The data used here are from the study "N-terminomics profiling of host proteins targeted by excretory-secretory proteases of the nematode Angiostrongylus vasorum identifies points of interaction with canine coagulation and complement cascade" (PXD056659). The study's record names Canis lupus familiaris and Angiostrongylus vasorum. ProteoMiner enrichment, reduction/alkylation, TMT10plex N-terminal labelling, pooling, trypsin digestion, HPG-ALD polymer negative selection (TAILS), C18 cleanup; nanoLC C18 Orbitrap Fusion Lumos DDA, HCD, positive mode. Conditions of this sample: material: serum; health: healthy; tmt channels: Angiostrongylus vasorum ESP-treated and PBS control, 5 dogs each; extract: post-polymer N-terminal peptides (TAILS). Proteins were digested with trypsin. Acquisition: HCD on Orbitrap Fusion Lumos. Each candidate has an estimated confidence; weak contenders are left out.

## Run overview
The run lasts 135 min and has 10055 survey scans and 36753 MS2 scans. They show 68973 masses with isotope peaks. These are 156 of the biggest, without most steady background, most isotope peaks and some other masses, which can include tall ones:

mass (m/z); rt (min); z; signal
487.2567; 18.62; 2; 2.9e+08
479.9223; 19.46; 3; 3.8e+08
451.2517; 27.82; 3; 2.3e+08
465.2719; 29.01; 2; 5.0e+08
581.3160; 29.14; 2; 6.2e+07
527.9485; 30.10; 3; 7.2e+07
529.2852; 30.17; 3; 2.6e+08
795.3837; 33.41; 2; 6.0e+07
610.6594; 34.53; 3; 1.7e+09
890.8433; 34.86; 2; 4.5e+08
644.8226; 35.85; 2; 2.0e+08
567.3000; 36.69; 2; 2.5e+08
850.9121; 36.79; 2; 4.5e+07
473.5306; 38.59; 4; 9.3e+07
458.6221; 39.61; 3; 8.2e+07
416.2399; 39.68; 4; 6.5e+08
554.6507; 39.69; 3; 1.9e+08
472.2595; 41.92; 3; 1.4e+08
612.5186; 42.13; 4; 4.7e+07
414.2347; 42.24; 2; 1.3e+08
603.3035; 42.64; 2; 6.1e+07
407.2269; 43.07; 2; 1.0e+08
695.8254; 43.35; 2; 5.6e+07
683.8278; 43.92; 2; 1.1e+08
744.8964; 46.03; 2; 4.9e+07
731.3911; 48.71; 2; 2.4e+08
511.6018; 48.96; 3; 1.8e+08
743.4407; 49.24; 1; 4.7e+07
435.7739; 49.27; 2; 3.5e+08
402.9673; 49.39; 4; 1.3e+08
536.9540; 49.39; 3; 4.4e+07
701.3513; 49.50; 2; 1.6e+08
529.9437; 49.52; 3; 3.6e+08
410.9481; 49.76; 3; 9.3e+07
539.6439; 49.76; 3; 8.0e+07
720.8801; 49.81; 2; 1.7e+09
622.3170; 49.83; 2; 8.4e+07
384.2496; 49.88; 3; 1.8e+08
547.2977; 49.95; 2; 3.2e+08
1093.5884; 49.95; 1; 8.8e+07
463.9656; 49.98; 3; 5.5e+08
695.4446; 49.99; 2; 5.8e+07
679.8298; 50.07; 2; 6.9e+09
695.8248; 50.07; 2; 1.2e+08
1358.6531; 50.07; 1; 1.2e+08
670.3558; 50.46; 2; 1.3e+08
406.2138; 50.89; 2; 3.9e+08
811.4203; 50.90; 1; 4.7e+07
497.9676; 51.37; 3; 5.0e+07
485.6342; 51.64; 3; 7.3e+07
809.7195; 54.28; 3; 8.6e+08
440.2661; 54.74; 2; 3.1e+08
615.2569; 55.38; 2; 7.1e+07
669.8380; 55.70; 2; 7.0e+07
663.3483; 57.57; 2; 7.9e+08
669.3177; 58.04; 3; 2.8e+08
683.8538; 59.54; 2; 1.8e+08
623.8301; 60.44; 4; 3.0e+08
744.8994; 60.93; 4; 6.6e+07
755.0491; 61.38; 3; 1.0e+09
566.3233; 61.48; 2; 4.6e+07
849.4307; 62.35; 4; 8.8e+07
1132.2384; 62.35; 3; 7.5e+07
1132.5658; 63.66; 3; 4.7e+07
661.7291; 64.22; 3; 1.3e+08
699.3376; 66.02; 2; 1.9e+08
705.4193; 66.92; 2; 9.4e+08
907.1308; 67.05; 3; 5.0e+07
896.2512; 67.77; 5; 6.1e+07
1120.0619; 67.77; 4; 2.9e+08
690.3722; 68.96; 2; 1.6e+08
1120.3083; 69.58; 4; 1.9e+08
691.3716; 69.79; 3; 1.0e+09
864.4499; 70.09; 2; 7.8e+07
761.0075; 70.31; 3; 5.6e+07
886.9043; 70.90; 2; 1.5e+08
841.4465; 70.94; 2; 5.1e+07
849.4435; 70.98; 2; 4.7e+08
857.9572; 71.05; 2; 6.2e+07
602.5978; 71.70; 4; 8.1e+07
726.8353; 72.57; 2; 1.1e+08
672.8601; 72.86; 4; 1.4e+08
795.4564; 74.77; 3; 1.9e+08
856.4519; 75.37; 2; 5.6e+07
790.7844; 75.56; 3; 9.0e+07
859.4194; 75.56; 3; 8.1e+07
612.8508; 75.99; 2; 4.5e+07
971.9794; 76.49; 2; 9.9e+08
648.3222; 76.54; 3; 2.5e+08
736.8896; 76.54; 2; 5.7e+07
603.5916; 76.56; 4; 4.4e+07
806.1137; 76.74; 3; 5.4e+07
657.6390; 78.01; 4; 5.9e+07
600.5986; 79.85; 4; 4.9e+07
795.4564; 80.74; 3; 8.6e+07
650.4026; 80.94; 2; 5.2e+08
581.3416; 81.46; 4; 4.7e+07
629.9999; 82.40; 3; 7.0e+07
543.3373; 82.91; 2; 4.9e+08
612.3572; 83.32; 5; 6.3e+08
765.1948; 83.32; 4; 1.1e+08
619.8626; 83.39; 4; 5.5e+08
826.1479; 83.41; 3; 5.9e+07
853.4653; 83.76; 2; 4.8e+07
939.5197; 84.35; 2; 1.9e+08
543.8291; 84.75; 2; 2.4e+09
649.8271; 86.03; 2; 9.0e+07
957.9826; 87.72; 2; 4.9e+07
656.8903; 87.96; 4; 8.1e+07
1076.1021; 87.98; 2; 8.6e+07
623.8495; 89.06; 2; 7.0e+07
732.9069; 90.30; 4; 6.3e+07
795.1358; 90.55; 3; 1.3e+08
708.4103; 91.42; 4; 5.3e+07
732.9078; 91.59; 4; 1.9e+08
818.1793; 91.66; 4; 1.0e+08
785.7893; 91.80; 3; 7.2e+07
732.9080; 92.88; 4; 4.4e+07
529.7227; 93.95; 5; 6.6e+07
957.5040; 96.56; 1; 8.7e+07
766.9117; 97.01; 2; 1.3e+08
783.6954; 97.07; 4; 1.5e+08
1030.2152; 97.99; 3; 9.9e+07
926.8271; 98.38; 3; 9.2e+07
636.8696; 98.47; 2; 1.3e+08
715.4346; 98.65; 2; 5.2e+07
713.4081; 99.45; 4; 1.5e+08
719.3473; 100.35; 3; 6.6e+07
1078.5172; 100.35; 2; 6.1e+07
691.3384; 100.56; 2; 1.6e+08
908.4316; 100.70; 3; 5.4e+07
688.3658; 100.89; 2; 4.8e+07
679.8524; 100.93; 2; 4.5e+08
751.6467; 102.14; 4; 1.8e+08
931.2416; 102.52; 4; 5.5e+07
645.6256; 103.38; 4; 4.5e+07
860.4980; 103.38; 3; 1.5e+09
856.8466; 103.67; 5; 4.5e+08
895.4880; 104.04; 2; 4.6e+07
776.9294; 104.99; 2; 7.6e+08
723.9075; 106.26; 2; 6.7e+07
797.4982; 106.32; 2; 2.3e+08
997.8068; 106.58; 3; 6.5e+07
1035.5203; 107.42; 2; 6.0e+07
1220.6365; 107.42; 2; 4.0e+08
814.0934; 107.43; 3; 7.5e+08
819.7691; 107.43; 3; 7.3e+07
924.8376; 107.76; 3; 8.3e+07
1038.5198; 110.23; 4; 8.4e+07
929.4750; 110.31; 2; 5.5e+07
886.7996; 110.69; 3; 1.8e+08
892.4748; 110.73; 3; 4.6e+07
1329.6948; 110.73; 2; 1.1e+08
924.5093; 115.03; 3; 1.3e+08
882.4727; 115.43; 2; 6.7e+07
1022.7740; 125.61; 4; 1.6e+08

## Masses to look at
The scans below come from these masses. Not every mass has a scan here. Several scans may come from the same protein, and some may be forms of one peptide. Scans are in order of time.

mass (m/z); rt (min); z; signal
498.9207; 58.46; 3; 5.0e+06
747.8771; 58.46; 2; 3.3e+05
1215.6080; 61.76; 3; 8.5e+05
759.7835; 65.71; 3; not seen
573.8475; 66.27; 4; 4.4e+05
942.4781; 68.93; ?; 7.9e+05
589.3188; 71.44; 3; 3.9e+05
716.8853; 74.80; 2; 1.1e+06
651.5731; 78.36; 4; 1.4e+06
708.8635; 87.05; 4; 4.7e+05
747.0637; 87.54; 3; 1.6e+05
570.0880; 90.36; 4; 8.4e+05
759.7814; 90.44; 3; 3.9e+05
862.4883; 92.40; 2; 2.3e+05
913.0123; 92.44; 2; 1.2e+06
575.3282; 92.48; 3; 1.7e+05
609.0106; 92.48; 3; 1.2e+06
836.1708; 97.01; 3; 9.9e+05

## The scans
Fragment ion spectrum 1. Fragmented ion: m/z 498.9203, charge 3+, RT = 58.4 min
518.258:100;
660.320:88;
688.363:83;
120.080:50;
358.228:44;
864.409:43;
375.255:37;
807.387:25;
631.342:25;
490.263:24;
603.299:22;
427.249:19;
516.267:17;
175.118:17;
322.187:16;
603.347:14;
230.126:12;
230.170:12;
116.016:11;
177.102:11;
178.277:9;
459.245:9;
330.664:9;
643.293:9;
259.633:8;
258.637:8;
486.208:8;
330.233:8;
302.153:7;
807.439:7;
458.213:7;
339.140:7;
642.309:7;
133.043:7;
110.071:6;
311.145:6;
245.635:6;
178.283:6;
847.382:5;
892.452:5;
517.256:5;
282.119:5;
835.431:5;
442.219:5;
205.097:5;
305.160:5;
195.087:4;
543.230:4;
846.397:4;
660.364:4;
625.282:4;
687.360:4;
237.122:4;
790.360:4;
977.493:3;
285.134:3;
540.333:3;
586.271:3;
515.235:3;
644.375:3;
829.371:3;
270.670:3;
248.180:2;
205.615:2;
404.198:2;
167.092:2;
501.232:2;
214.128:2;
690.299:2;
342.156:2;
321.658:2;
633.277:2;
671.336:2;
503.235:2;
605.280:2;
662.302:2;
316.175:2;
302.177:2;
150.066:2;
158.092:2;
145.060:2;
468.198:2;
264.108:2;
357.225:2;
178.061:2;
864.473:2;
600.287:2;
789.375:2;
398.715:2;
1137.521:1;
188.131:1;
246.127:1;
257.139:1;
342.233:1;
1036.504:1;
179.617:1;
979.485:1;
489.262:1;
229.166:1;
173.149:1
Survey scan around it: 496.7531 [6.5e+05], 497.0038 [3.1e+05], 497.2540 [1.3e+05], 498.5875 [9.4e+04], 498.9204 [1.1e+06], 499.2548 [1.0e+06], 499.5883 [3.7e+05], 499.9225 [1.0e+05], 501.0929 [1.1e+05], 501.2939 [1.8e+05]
Possible sequences: {"(+229.16)-QC(+57.02)LGFGSGHFR": "very strong"}
Identified fragments: 110.071 = H immonium, 120.080 = F immonium, 133.043 = C(cam) immonium, 145.060 = GS internal, 158.092 = y(1)-NH3, 167.092 = GH-CO internal, 175.118 = y(1), 177.102 = GF-CO internal, 195.087 = GH internal, 205.097 = GF internal, 230.126 = y(3)^2, 230.170 = whole tag, 257.139 = HF-CO internal, 258.637 = y(4)^2, 264.108 = SGH-H2O internal, 282.119 = SGH internal, 285.134 = HF internal, 302.153 = y(5)^2, 305.160 = y(2)-NH3, 321.658 = y(6)-H2O^2, 322.187 = y(2), 330.233 = a(1), 330.664 = y(6)^2, 339.140 = GSGH internal, 342.156 = GHF internal, 358.228 = b(1), 404.198 = y(7)^2, 442.219 = y(3)-NH3, 459.245 = y(3), 490.263 = a(2), 501.232 = b(2)-NH3, 516.267 = y(4), 518.258 = b(2), 586.271 = y(5)-NH3, 603.299 = y(5), 603.347 = a(3), 631.342 = b(3), 642.309 = y(6)-H2O, 643.293 = y(6)-NH3, 660.320 = y(6), 660.364 = a(4), 671.336 = b(4)-NH3, 688.363 = b(4), 789.375 = y(7)-H2O, 790.360 = y(7)-NH3, 807.387 = y(7), 807.439 = a(5), 835.431 = b(5), 846.397 = y(8)-H2O, 847.382 = y(8)-NH3, 864.409 = y(8), 892.452 = b(6), 977.493 = y(9), 979.485 = b(7), 1036.504 = b(8), 1137.521 = y(10)

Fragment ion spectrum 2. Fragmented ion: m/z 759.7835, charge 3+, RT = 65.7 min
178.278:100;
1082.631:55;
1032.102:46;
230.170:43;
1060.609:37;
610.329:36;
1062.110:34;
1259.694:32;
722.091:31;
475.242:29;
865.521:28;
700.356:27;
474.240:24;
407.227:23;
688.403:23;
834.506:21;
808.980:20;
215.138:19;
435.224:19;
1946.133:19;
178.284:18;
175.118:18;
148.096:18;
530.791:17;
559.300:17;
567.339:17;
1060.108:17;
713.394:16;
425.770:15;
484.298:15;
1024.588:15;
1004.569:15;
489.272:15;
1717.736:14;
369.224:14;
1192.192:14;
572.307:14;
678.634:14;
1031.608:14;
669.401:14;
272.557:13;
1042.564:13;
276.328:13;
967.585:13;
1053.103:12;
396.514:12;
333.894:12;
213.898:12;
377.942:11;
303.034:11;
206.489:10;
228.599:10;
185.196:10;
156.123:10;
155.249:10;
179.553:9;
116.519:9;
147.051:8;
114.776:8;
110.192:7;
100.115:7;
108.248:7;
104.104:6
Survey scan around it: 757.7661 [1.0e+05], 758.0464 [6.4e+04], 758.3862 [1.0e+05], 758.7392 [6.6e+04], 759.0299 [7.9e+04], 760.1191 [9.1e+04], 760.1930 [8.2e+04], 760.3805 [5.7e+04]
Possible sequences: {"ITGYIIK(+229.16)YEK(+229.16)PGSPPR": "very strong"}
Identified fragments: 175.118 = y(1), 215.138 = b(2), 230.170 = whole tag, 369.224 = y(3), 407.227 = a(4), 435.224 = b(4), 484.298 = y(7)^2, 610.329 = y(6), 669.401 = y(13)^3, 688.403 = y(14)^3, 722.091 = y(15)^3, 808.980 = y(10)^2, 834.506 = b(10)^2, 865.521 = y(11)^2, 967.585 = y(7), 1032.102 = y(14)^2, 1082.631 = y(15)^2, 1259.694 = y(9)

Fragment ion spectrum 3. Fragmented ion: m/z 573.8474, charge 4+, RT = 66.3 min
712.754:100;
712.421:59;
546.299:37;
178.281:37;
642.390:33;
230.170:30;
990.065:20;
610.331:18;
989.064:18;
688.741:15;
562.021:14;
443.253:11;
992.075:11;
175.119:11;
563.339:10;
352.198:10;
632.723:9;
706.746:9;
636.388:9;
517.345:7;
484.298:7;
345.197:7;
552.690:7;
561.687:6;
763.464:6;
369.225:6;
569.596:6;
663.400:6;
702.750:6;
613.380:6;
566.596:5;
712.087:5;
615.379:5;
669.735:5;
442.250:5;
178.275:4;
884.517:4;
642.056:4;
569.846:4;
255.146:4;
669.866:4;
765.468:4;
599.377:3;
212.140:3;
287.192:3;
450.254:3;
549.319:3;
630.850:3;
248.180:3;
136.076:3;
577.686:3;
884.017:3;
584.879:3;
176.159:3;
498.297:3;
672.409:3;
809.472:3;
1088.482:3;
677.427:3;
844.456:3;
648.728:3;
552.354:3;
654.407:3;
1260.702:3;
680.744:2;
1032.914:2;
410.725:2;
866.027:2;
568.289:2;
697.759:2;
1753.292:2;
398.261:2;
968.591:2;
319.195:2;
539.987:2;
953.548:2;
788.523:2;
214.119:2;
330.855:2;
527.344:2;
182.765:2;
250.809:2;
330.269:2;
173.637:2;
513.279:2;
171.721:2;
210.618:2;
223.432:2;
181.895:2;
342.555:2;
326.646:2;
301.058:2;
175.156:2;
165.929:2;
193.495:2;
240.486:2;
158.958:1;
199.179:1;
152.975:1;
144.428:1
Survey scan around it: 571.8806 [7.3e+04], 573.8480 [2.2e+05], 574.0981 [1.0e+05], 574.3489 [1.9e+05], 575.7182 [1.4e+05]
Against scan 2, the neutral mass is about 15.03 Da heavier. The peaks in common include scan 2's y(1), y(3), y(6) and y(7)^2. Shifted by that mass: that scan's b(4) to 450.254 (b(2) here).
Possible sequences: {"(+229.16)-GYIIK(+229.16)YEK(+229.16)PGSPPR": "very strong"}
Identified fragments: 136.076 = Y immonium, 175.119 = y(1), 230.170 = whole tag, 255.146 = y(2)-NH3, 287.192 = b(1), 352.198 = y(3)-NH3, 369.225 = y(3), 450.254 = b(2), 484.298 = y(7)^2, 513.279 = y(5), 517.345 = b(5)^2, 561.687 = b(8)^3, 563.339 = b(3), 569.596 = prec-NH3^4, 569.846 = prec-NH3^4 M+1, 610.331 = y(6), 642.056 = b(11)^3, 663.400 = b(7)^2

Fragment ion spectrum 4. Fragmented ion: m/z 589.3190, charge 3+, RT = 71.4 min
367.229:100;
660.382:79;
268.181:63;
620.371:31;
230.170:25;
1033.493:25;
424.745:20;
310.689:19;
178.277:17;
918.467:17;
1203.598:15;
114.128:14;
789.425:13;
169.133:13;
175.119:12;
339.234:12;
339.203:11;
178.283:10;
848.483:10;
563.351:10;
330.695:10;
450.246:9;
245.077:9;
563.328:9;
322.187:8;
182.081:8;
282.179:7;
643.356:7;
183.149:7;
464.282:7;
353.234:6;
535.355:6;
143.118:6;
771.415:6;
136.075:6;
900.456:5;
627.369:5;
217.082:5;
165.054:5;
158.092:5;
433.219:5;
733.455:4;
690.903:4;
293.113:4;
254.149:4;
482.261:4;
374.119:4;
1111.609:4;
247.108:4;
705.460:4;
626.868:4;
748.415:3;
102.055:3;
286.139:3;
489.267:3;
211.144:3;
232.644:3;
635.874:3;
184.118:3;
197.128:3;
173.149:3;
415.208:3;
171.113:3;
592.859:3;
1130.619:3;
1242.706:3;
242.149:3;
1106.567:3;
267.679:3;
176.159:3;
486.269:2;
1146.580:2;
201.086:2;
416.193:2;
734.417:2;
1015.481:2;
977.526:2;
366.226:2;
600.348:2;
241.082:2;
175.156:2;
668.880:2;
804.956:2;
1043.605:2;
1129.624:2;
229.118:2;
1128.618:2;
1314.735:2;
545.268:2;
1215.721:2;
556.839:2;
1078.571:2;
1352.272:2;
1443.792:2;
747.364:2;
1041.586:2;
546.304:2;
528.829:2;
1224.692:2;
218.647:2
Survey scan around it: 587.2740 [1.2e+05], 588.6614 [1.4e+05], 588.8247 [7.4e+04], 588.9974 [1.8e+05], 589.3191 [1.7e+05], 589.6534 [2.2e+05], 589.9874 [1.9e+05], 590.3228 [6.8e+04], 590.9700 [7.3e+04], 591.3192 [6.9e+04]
Possible sequences: {"(+229.16)-HPVGIDEEPLQFR": "very strong"}
Identified fragments: 102.055 = E immonium, 143.118 = GI-CO internal, 158.092 = y(1)-NH3, 169.133 = PV-CO internal, 171.113 = GI internal, 175.119 = y(1), 183.149 = PL-CO internal, 184.118 = b(1)^2, 197.128 = PV internal, 211.144 = PL internal, 217.082 = DE-CO internal, 229.118 = ID internal, 230.170 = whole tag, 232.644 = b(2)^2, 242.149 = LQ internal, 245.077 = DE internal, 254.149 = PVG internal, 282.179 = b(3)^2, 286.139 = GID internal, 310.689 = b(4)^2, 322.187 = y(2), 330.695 = y(5)^2, 339.203 = PLQ internal, 339.234 = a(1), 367.229 = b(1), 374.119 = DEE internal, 424.745 = b(6)^2, 433.219 = y(3)-NH3, 450.246 = y(3), 464.282 = b(2), 482.261 = PVGID internal, 486.269 = PLQF internal, 489.267 = b(7)^2, 535.355 = a(3), 546.304 = y(4)-NH3, 563.328 = y(4), 563.351 = b(3), 620.371 = b(4), 643.356 = y(5)-NH3, 660.382 = y(5), 705.460 = a(5), 733.455 = b(5), 771.415 = y(6)-H2O, 789.425 = y(6), 848.483 = b(6), 900.456 = y(7)-H2O, 918.467 = y(7), 977.526 = b(7), 1015.481 = y(8)-H2O, 1033.493 = y(8), 1078.571 = a(8), 1106.567 = b(8), 1146.580 = y(9)

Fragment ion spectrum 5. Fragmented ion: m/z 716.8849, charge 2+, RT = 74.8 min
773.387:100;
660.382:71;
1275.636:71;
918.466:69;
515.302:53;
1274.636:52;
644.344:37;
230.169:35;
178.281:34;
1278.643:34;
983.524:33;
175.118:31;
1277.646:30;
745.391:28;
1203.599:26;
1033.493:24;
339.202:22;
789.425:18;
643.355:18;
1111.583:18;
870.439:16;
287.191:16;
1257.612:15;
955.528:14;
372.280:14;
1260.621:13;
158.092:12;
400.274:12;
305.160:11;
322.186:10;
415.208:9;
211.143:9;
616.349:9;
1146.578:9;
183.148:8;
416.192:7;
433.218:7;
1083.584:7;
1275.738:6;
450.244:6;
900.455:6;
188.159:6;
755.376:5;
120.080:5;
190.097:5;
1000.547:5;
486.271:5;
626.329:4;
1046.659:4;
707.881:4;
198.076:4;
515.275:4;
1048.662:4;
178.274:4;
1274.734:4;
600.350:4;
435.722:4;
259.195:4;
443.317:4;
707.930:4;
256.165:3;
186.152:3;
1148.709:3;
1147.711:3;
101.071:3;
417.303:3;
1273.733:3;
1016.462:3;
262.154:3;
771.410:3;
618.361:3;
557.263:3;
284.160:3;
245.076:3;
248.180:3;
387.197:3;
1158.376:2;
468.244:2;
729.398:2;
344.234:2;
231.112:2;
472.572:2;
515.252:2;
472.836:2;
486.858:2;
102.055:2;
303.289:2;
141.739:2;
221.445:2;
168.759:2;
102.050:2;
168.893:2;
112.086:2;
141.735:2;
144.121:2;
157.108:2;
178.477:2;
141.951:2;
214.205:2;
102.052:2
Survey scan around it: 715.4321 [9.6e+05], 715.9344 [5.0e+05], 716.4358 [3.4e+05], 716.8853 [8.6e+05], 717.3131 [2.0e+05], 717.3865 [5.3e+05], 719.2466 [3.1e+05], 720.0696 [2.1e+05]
Compared with scan 4, the neutral mass is about 333.18 Da lighter. Shared peaks include scan 4's y(1), y(2), y(3), y(5), y(6), y(7), y(8) and y(9). Moved by the same mass: scan 4's b(4) to 287.191 (b(1) here), b(5) to 400.274 (b(2) here), b(6) to 515.302 (b(3) here), b(7) to 644.344 (b(4) here), b(8) to 773.387 (b(5) here).
Possible sequences: {"(+229.16)-GIDEEPLQFR": "very strong"}
Identified fragments: 101.071 = Q immonium, 102.055 = E immonium, 112.086 = R-NH3 immonium, 120.080 = F immonium, 157.108 = y(1)-H2O, 158.092 = y(1)-NH3, 175.118 = y(1), 183.148 = PL-CO internal, 211.143 = PL internal, 230.169 = whole tag, 245.076 = DE internal, 259.195 = a(1), 287.191 = b(1), 305.160 = y(2)-NH3, 322.186 = y(2), 339.202 = PLQ internal, 372.280 = a(2), 400.274 = b(2), 433.218 = y(3)-NH3, 450.244 = y(3), 468.244 = EPLQ internal, 486.271 = PLQF internal, 515.302 = b(3), 616.349 = a(4), 626.329 = b(4)-H2O, 643.355 = y(5)-NH3, 644.344 = b(4), 660.382 = y(5), 707.881 = prec-H2O^2, 745.391 = a(5), 755.376 = b(5)-H2O, 771.410 = y(6)-H2O, 773.387 = b(5), 789.425 = y(6), 870.439 = b(6), 900.455 = y(7)-H2O, 918.466 = y(7), 955.528 = a(7), 983.524 = b(7), 1016.462 = y(8)-NH3, 1033.493 = y(8), 1083.584 = a(8), 1111.583 = b(8), 1146.578 = y(9)

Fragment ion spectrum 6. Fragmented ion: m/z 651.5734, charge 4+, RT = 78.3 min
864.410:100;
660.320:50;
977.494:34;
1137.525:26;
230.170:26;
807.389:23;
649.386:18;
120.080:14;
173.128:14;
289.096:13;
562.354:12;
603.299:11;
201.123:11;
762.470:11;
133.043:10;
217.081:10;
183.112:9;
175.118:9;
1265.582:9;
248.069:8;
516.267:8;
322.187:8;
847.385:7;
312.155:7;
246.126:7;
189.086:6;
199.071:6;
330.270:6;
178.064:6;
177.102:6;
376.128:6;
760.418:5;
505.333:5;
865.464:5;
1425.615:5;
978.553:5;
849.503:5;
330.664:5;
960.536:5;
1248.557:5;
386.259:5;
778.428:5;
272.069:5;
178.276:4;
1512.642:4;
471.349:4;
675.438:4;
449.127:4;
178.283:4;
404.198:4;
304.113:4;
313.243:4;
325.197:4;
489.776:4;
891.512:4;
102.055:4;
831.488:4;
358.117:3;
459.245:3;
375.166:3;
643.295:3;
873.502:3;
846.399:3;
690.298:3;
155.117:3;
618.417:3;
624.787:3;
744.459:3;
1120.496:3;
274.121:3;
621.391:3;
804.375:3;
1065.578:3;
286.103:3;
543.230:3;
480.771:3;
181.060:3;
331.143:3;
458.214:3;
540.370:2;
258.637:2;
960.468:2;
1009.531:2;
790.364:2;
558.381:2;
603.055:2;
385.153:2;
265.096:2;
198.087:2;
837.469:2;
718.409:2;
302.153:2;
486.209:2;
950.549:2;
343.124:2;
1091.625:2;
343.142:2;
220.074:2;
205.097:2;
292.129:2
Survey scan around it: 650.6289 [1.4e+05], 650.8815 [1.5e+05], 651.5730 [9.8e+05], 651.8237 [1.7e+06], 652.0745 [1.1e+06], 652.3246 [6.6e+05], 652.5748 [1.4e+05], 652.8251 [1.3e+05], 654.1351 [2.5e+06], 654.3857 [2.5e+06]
Compared with scan 1, the neutral mass is about 1108.53 Da heavier. Recurring here: that scan's y(5)^2, y(6), y(6)^2, y(7), y(7)^2, y(8), y(9) and y(10).
Possible sequences: {"LSESGFK(+229.16)LSC(+57.02)QC(+57.02)LGFGSGHFR": "very strong"}
Identified fragments: 102.055 = E immonium, 120.080 = F immonium, 133.043 = C(cam) immonium, 173.128 = a(2), 175.118 = y(1), 177.102 = GF-CO internal, 183.112 = b(2)-H2O, 189.086 = SE-CO internal, 199.071 = SE-H2O internal, 201.123 = b(2), 205.097 = GF internal, 217.081 = SE internal, 220.074 = SC(+57.02)-CO internal, 230.170 = whole tag, 246.126 = C(+57.02)L-CO internal, 248.069 = SC(+57.02) internal, 258.637 = y(4)^2, 274.121 = C(+57.02)L internal, 286.103 = SES-H2O internal, 289.096 = C(+57.02)Q internal, 292.129 = SGF internal, 302.153 = y(5)^2, 304.113 = SES internal, 312.155 = b(3)-H2O, 322.187 = y(2), 330.664 = y(6)^2, 331.143 = C(+57.02)LG internal, 358.117 = SC(+57.02)Q-H2O internal, 376.128 = SC(+57.02)Q internal, 404.198 = y(7)^2, 449.127 = C(+57.02)QC(+57.02) internal, 459.245 = y(3), 471.349 = K(+229.16)L internal, 480.771 = b(7)-H2O^2, 489.776 = b(7)^2, 505.333 = FK(+229.16) internal, 516.267 = y(4), 540.370 = K(+229.16)LS-H2O internal, 558.381 = K(+229.16)LS internal, 562.354 = GFK(+229.16) internal, 603.299 = y(5), 618.417 = FK(+229.16)L internal, 624.787 = y(11)-NH3^2, 643.295 = y(6)-NH3, 649.386 = SGFK(+229.16) internal, 660.320 = y(6), 675.438 = GFK(+229.16)L internal, 718.409 = K(+229.16)LSC(+57.02) internal, 790.364 = y(7)-NH3, 807.389 = y(7), 846.399 = y(8)-H2O, 847.385 = y(8)-NH3, 864.410 = y(8), 950.549 = a(7), 960.468 = y(9)-NH3, 960.536 = b(7)-H2O, 977.494 = y(9), 978.553 = b(7), 1091.625 = b(8), 1120.496 = y(10)-NH3, 1137.525 = y(10), 1248.557 = y(11)-NH3, 1265.582 = y(11), 1425.615 = y(12), 1512.642 = y(13)

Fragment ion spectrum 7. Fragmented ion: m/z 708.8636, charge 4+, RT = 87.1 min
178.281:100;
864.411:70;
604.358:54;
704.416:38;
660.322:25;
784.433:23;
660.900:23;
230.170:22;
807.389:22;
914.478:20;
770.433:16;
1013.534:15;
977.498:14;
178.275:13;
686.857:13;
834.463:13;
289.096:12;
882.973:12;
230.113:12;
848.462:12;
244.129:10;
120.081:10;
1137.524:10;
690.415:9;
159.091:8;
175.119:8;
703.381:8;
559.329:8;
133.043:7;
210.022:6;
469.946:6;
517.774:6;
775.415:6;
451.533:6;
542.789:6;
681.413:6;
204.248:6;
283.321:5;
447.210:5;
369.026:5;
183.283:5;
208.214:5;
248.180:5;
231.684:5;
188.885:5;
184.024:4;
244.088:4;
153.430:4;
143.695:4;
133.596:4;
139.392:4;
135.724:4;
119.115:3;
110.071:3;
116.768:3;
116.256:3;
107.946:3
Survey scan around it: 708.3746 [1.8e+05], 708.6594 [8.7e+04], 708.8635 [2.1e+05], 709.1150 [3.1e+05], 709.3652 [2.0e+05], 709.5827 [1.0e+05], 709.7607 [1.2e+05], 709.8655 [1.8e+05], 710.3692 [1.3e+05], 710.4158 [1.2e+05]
Relative to scan 6, the neutral mass is about 229.16 Da heavier. The peaks in common include that scan's y(1), y(6), y(7), y(8), y(9) and y(10). Shifted by that mass, divided by the ion's charge: scan 6's b(7)^2 to 604.358.
Possible sequences: {"(+229.16)-LSESGFK(+229.16)LSC(+57.02)QC(+57.02)LGFGSGHFR": "very strong"}
Identified fragments: 110.071 = H immonium, 120.081 = F immonium, 133.043 = C(cam) immonium, 175.119 = y(1), 230.170 = whole tag, 289.096 = C(+57.02)Q internal, 559.329 = b(3), 604.358 = b(7)^2, 660.322 = y(6), 660.900 = b(8)^2, 703.381 = b(5), 704.416 = b(9)^2, 784.433 = b(10)^2, 807.389 = y(7), 848.462 = b(11)^2, 864.411 = y(8), 977.498 = y(9), 1013.534 = b(14)^2, 1137.524 = y(10)

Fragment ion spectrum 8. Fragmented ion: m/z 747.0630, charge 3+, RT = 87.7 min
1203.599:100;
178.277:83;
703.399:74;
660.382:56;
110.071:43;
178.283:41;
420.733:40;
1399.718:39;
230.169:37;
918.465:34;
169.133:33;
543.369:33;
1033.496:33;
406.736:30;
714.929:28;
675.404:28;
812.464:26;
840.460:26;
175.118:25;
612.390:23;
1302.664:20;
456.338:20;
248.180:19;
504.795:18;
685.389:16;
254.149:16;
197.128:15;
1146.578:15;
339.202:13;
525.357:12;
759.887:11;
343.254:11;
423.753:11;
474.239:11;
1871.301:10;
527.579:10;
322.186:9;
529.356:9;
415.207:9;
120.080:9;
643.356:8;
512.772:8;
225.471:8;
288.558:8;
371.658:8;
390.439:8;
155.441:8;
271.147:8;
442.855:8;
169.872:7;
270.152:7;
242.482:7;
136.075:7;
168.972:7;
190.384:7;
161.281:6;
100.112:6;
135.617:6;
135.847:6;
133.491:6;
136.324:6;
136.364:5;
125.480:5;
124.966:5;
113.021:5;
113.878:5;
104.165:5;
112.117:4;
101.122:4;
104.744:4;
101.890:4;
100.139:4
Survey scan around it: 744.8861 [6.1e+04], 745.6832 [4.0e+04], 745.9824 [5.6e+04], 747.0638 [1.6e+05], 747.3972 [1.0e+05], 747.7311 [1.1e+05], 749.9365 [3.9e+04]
Relative to scan 4, the neutral mass is about 473.23 Da heavier. Recurring here: scan 4's y(1), y(2), y(5), y(7), y(8) and y(9). Moved by the same mass, divided by the ion's charge: scan 4's b(1) to 840.460 (b(5) here), b(1)^2 to 420.733 (b(5)^2 here).
Possible sequences: {"(+229.16)-IISC(+57.02)HPVGIDEEPLQFR": "very strong"}
Identified fragments: 110.071 = H immonium, 120.080 = F immonium, 169.133 = PV-CO internal, 175.118 = y(1), 197.128 = PV internal, 230.169 = whole tag, 254.149 = PVG internal, 322.186 = y(2), 339.202 = PLQ internal, 343.254 = b(1), 420.733 = b(5)^2, 456.338 = b(2), 525.357 = b(3)-H2O, 543.369 = b(3), 643.356 = y(5)-NH3, 660.382 = y(5), 675.404 = a(4), 685.389 = b(4)-H2O, 703.399 = b(4), 759.887 = y(13)-H2O^2, 812.464 = a(5), 840.460 = b(5), 918.465 = y(7), 1033.496 = y(8), 1146.578 = y(9), 1203.599 = y(10), 1302.664 = y(11), 1399.718 = y(12)

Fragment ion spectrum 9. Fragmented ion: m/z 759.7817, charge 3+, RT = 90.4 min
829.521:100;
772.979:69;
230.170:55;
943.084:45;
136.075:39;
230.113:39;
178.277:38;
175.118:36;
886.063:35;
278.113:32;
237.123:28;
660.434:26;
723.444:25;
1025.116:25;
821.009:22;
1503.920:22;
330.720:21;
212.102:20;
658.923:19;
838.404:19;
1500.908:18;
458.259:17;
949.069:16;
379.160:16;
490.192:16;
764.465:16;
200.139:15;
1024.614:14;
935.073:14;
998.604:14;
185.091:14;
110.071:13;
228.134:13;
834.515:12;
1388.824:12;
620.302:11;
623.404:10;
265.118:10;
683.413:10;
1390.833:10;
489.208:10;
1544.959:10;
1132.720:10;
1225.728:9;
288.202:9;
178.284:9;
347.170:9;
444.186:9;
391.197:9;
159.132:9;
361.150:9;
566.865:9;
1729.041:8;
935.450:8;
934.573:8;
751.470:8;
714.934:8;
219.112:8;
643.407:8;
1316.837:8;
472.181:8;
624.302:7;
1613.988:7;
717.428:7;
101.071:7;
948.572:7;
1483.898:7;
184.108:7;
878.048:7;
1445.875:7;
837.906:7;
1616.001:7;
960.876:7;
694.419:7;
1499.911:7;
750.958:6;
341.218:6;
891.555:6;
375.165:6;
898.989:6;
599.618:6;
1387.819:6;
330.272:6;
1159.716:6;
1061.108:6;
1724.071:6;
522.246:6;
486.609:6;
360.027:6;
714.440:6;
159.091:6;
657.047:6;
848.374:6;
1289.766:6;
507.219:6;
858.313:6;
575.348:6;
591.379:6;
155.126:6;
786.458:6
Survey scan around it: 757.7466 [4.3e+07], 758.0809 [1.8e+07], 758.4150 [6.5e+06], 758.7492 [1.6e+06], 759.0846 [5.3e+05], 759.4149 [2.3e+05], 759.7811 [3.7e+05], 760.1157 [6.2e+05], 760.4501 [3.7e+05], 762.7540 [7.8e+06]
Possible sequences: {"GATYNIIVEALK(+229.16)DQK(+229.16)R": "very strong"}
Identified fragments: 101.071 = a(2), 136.075 = Y immonium, 175.118 = y(1), 200.139 = NI-CO internal, 212.102 = b(3)-H2O, 228.134 = NI internal, 230.113 = b(3), 230.170 = whole tag, 237.123 = TY-CO internal, 265.118 = TY internal, 278.113 = YN internal, 330.720 = y(3)^2, 341.218 = NII internal, 361.150 = TYN-H2O internal, 375.165 = b(4)-H2O, 379.160 = TYN internal, 391.197 = YNI internal, 489.208 = b(5)-H2O, 490.192 = b(5)-NH3, 507.219 = b(5), 566.865 = y(5)^2, 620.302 = b(6), 623.404 = y(6)^2, 643.407 = y(3)-NH3, 658.923 = y(7)^2, 660.434 = y(3), 683.413 = y(13)^3, 714.440 = y(8)-H2O^2, 714.934 = y(8)-NH3^2, 723.444 = y(8)^2, 764.465 = y(9)-NH3^2, 772.979 = y(9)^2, 821.009 = y(10)-NH3^2, 829.521 = y(10)^2, 886.063 = y(11)^2, 934.573 = y(12)-NH3^2, 935.073 = y(12)-NH3^2 M+1, 943.084 = y(12)^2, 1024.614 = y(13)^2, 1025.116 = y(13)^2 M+1, 1132.720 = y(5), 1316.837 = y(7), 1445.875 = y(8), 1544.959 = y(9)

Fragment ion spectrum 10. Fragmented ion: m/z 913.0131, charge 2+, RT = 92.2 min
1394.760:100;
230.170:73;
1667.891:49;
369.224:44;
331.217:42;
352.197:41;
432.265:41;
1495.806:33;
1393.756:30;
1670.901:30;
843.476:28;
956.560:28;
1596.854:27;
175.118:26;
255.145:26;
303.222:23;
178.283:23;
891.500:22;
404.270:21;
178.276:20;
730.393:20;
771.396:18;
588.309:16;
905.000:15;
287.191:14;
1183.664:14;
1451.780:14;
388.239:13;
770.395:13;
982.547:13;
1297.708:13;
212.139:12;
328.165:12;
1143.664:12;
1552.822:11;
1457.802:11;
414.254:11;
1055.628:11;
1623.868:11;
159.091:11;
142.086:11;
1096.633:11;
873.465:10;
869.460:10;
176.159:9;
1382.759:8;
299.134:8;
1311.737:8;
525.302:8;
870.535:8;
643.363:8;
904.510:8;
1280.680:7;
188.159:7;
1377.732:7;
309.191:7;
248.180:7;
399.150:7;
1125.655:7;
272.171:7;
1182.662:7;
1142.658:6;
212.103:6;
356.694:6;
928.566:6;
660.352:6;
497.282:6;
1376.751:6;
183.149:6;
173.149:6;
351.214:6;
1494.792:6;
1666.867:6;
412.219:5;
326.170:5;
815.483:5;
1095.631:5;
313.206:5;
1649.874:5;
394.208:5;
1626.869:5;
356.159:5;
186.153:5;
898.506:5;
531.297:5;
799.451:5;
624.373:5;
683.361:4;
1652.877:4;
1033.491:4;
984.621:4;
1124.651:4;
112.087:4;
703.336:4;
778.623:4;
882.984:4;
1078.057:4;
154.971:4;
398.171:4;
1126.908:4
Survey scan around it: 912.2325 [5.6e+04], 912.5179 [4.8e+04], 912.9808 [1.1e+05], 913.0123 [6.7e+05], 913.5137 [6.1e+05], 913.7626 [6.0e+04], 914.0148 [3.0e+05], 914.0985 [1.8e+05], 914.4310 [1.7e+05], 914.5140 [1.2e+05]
Possible sequences: {"(+229.16)-TTPNSLLVSWQPPR": "very strong"}
Identified fragments: 112.087 = R-NH3 immonium, 159.091 = W immonium, 175.118 = y(1), 230.170 = whole tag, 255.145 = y(2)-NH3, 272.171 = y(2), 299.134 = PNS internal, 303.222 = a(1), 331.217 = b(1), 351.214 = y(3)-H2O, 352.197 = y(3)-NH3, 369.224 = y(3), 404.270 = a(2), 412.219 = PNSL internal, 414.254 = b(2)-H2O, 432.265 = b(2), 497.282 = y(4), 525.302 = PNSLL internal, 624.373 = PNSLLV internal, 643.363 = b(4), 683.361 = y(5), 730.393 = b(5), 770.395 = y(6), 815.483 = a(6), 843.476 = b(6), 869.460 = y(7), 928.566 = a(7), 956.560 = b(7), 982.547 = y(8), 1055.628 = b(8), 1095.631 = y(9), 1124.651 = b(9)-H2O, 1142.658 = b(9), 1182.662 = y(10), 1393.756 = y(12), 1494.792 = y(13)

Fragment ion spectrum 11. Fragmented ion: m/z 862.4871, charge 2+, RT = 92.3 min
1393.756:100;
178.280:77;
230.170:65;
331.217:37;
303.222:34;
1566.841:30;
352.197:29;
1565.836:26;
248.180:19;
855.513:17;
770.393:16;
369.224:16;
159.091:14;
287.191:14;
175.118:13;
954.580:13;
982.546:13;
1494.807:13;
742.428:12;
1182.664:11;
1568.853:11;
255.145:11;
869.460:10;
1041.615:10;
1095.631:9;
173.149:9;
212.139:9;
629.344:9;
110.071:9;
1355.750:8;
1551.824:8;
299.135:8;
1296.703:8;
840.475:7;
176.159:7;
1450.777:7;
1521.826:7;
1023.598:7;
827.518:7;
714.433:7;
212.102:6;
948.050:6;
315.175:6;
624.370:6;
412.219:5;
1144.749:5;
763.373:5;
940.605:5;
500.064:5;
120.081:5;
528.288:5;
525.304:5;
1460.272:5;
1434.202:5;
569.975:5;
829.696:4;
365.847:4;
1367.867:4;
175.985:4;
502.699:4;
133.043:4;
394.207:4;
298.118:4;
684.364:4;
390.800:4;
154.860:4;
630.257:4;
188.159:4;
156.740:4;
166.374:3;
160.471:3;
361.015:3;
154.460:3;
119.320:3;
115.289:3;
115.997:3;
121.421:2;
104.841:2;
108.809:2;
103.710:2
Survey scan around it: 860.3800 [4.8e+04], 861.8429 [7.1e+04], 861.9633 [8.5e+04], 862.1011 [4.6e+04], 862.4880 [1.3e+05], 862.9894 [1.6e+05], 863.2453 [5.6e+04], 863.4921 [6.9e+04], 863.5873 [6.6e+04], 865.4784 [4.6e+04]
Relative to scan 10, the neutral mass is about 101.05 Da lighter. The peaks in common include scan 10's y(1), y(3), y(6), y(7), y(8), y(9), y(10) and y(12). Moved by the same mass: that scan's b(5) to 629.344 (b(4) here), b(6) to 742.428 (b(5) here), b(7) to 855.513 (b(6) here), b(8) to 954.580 (b(7) here), b(9) to 1041.615 (b(8) here).
Possible sequences: {"(+229.16)-TPNSLLVSWQPPR": "very strong"}
Identified fragments: 159.091 = W immonium, 175.118 = y(1), 212.102 = PN internal, 230.170 = whole tag, 255.145 = y(2)-NH3, 299.135 = PNS internal, 303.222 = a(1), 331.217 = b(1), 352.197 = y(3)-NH3, 369.224 = y(3), 412.219 = PNSL internal, 525.304 = PNSLL internal, 624.370 = PNSLLV internal, 629.344 = b(4), 714.433 = a(5), 742.428 = b(5), 770.393 = y(6), 827.518 = a(6), 855.513 = b(6), 869.460 = y(7), 954.580 = b(7), 982.546 = y(8), 1023.598 = b(8)-H2O, 1041.615 = b(8), 1095.631 = y(9), 1182.664 = y(10), 1296.703 = y(11), 1355.750 = b(10), 1393.756 = y(12)

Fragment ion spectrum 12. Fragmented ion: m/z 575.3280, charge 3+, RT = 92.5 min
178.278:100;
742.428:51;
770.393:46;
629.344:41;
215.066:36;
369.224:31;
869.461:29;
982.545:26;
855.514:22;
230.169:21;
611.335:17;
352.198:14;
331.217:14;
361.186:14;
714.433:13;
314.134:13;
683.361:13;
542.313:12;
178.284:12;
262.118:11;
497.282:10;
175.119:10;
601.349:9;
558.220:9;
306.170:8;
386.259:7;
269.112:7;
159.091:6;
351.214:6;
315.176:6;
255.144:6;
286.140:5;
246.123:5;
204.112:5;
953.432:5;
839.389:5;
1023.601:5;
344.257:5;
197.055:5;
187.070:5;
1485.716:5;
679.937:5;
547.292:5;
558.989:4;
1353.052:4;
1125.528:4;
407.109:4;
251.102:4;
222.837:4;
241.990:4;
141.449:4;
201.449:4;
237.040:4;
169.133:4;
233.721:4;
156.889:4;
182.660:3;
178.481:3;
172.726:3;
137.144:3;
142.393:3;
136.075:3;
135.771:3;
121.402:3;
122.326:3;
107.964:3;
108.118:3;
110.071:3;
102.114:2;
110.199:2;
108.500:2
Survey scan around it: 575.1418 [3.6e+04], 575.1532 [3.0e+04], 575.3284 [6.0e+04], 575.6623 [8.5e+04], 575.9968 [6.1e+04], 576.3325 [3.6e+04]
Same neutral mass as scan 11, in a different charge state and at about the same time. Shared peaks include that scan's b(4), b(5), b(6), y(1), y(3), y(6), y(7) and y(8).
Possible sequences: {"(+229.16)-TPNSLLVSWQPPR": "very strong"}
Identified fragments: 159.091 = W immonium, 175.119 = y(1), 230.169 = whole tag, 255.144 = y(2)-NH3, 331.217 = b(1), 351.214 = y(3)-H2O, 352.198 = y(3)-NH3, 369.224 = y(3), 497.282 = y(4), 542.313 = b(3), 601.349 = a(4), 611.335 = b(4)-H2O, 629.344 = b(4), 683.361 = y(5), 714.433 = a(5), 742.428 = b(5), 770.393 = y(6), 855.514 = b(6), 869.461 = y(7), 982.545 = y(8), 1023.601 = b(8)-H2O

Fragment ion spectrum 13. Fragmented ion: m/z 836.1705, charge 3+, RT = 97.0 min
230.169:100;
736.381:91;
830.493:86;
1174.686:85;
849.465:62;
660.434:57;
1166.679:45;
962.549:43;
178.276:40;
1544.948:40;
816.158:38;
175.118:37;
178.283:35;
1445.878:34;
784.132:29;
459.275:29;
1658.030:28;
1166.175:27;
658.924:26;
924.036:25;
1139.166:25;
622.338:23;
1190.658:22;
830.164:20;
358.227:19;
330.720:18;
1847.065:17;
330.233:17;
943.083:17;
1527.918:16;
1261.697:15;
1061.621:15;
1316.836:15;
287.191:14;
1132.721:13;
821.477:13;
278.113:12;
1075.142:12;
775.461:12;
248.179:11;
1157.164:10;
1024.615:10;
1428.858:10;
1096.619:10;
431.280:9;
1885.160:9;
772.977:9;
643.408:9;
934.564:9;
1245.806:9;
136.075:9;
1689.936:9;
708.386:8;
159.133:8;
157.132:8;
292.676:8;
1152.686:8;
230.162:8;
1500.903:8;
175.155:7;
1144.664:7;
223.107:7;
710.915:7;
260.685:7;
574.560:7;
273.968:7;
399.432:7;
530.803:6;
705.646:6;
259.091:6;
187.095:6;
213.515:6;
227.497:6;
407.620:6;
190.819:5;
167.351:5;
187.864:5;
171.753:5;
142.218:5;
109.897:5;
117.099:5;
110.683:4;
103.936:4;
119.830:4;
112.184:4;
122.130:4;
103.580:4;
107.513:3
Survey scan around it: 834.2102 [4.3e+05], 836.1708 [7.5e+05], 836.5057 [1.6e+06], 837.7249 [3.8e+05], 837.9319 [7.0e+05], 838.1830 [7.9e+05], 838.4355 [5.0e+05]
Relative to scan 9, the neutral mass is about 229.17 Da heavier. Shared peaks include that scan's y(5), y(7), y(7)^2, y(8), y(9), y(9)^2, y(12)^2 and y(13)^2. Shifted by that mass: that scan's b(3) to 459.275, b(5) to 736.381, b(6) to 849.465.
Possible sequences: {"(+229.16)-GATYNIIVEALK(+229.16)DQK(+229.16)R": "very strong"}
Identified fragments: 136.075 = Y immonium, 175.118 = y(1), 230.169 = whole tag, 278.113 = YN internal, 287.191 = b(1), 330.233 = a(2), 330.720 = y(3)^2, 358.227 = b(2), 431.280 = a(3), 459.275 = b(3), 622.338 = b(4), 643.408 = y(3)-NH3, 658.924 = y(7)^2, 660.434 = y(3), 708.386 = a(5), 736.381 = b(5), 772.977 = y(9)^2, 775.461 = y(4), 830.164 = prec-H2O^3, 830.493 = prec-NH3^3, 849.465 = b(6), 924.036 = b(13)^2, 934.564 = y(12)-NH3^2, 943.083 = y(12)^2, 962.549 = b(7), 1024.615 = y(13)^2, 1061.621 = b(8), 1075.142 = y(14)^2, 1132.721 = y(5), 1190.658 = b(9), 1245.806 = y(6), 1261.697 = b(10), 1316.836 = y(7), 1428.858 = y(8)-NH3, 1445.878 = y(8), 1527.918 = y(9)-NH3, 1544.948 = y(9), 1658.030 = y(10), 1847.065 = b(13), 1885.160 = y(12)

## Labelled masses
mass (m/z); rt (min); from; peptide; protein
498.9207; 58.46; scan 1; (+229.16)-QC(+57.02)LGFGSGHFR; FN1
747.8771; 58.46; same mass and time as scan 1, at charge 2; (+229.16)-QC(+57.02)LGFGSGHFR; FN1
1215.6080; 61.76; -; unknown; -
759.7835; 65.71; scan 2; ITGYIIK(+229.16)YEK(+229.16)PGSPPR; FN1
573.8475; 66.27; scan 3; (+229.16)-GYIIK(+229.16)YEK(+229.16)PGSPPR; FN1
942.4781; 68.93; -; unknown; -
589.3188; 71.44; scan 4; (+229.16)-HPVGIDEEPLQFR; FN1
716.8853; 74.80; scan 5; (+229.16)-GIDEEPLQFR; FN1
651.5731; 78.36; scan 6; LSESGFK(+229.16)LSC(+57.02)QC(+57.02)LGFGSGHFR; FN1
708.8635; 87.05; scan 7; (+229.16)-LSESGFK(+229.16)LSC(+57.02)QC(+57.02)LGFGSGHFR; FN1
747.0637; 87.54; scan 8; (+229.16)-IISC(+57.02)HPVGIDEEPLQFR; FN1
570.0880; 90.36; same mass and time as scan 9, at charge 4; GATYNIIVEALK(+229.16)DQK(+229.16)R; FN1
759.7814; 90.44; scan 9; GATYNIIVEALK(+229.16)DQK(+229.16)R; FN1
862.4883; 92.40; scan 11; (+229.16)-TPNSLLVSWQPPR; FN1
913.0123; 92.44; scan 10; (+229.16)-TTPNSLLVSWQPPR; FN1
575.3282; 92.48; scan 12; (+229.16)-TPNSLLVSWQPPR; FN1
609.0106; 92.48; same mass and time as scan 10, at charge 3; (+229.16)-TTPNSLLVSWQPPR; FN1
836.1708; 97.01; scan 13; (+229.16)-GATYNIIVEALK(+229.16)DQK(+229.16)R; FN1

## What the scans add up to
- Scans 1, 2, 3, 4, 5, 6, 7, 8, 9, 10, 11, 12 and 13: 10 peptides of Fibronectin (FN1, Q28275, Canis lupus). These scans cover residues 1868-1881, 1884-1899, 1967-1983, 1999-2014 and 2047-2067 of its 2208 residues.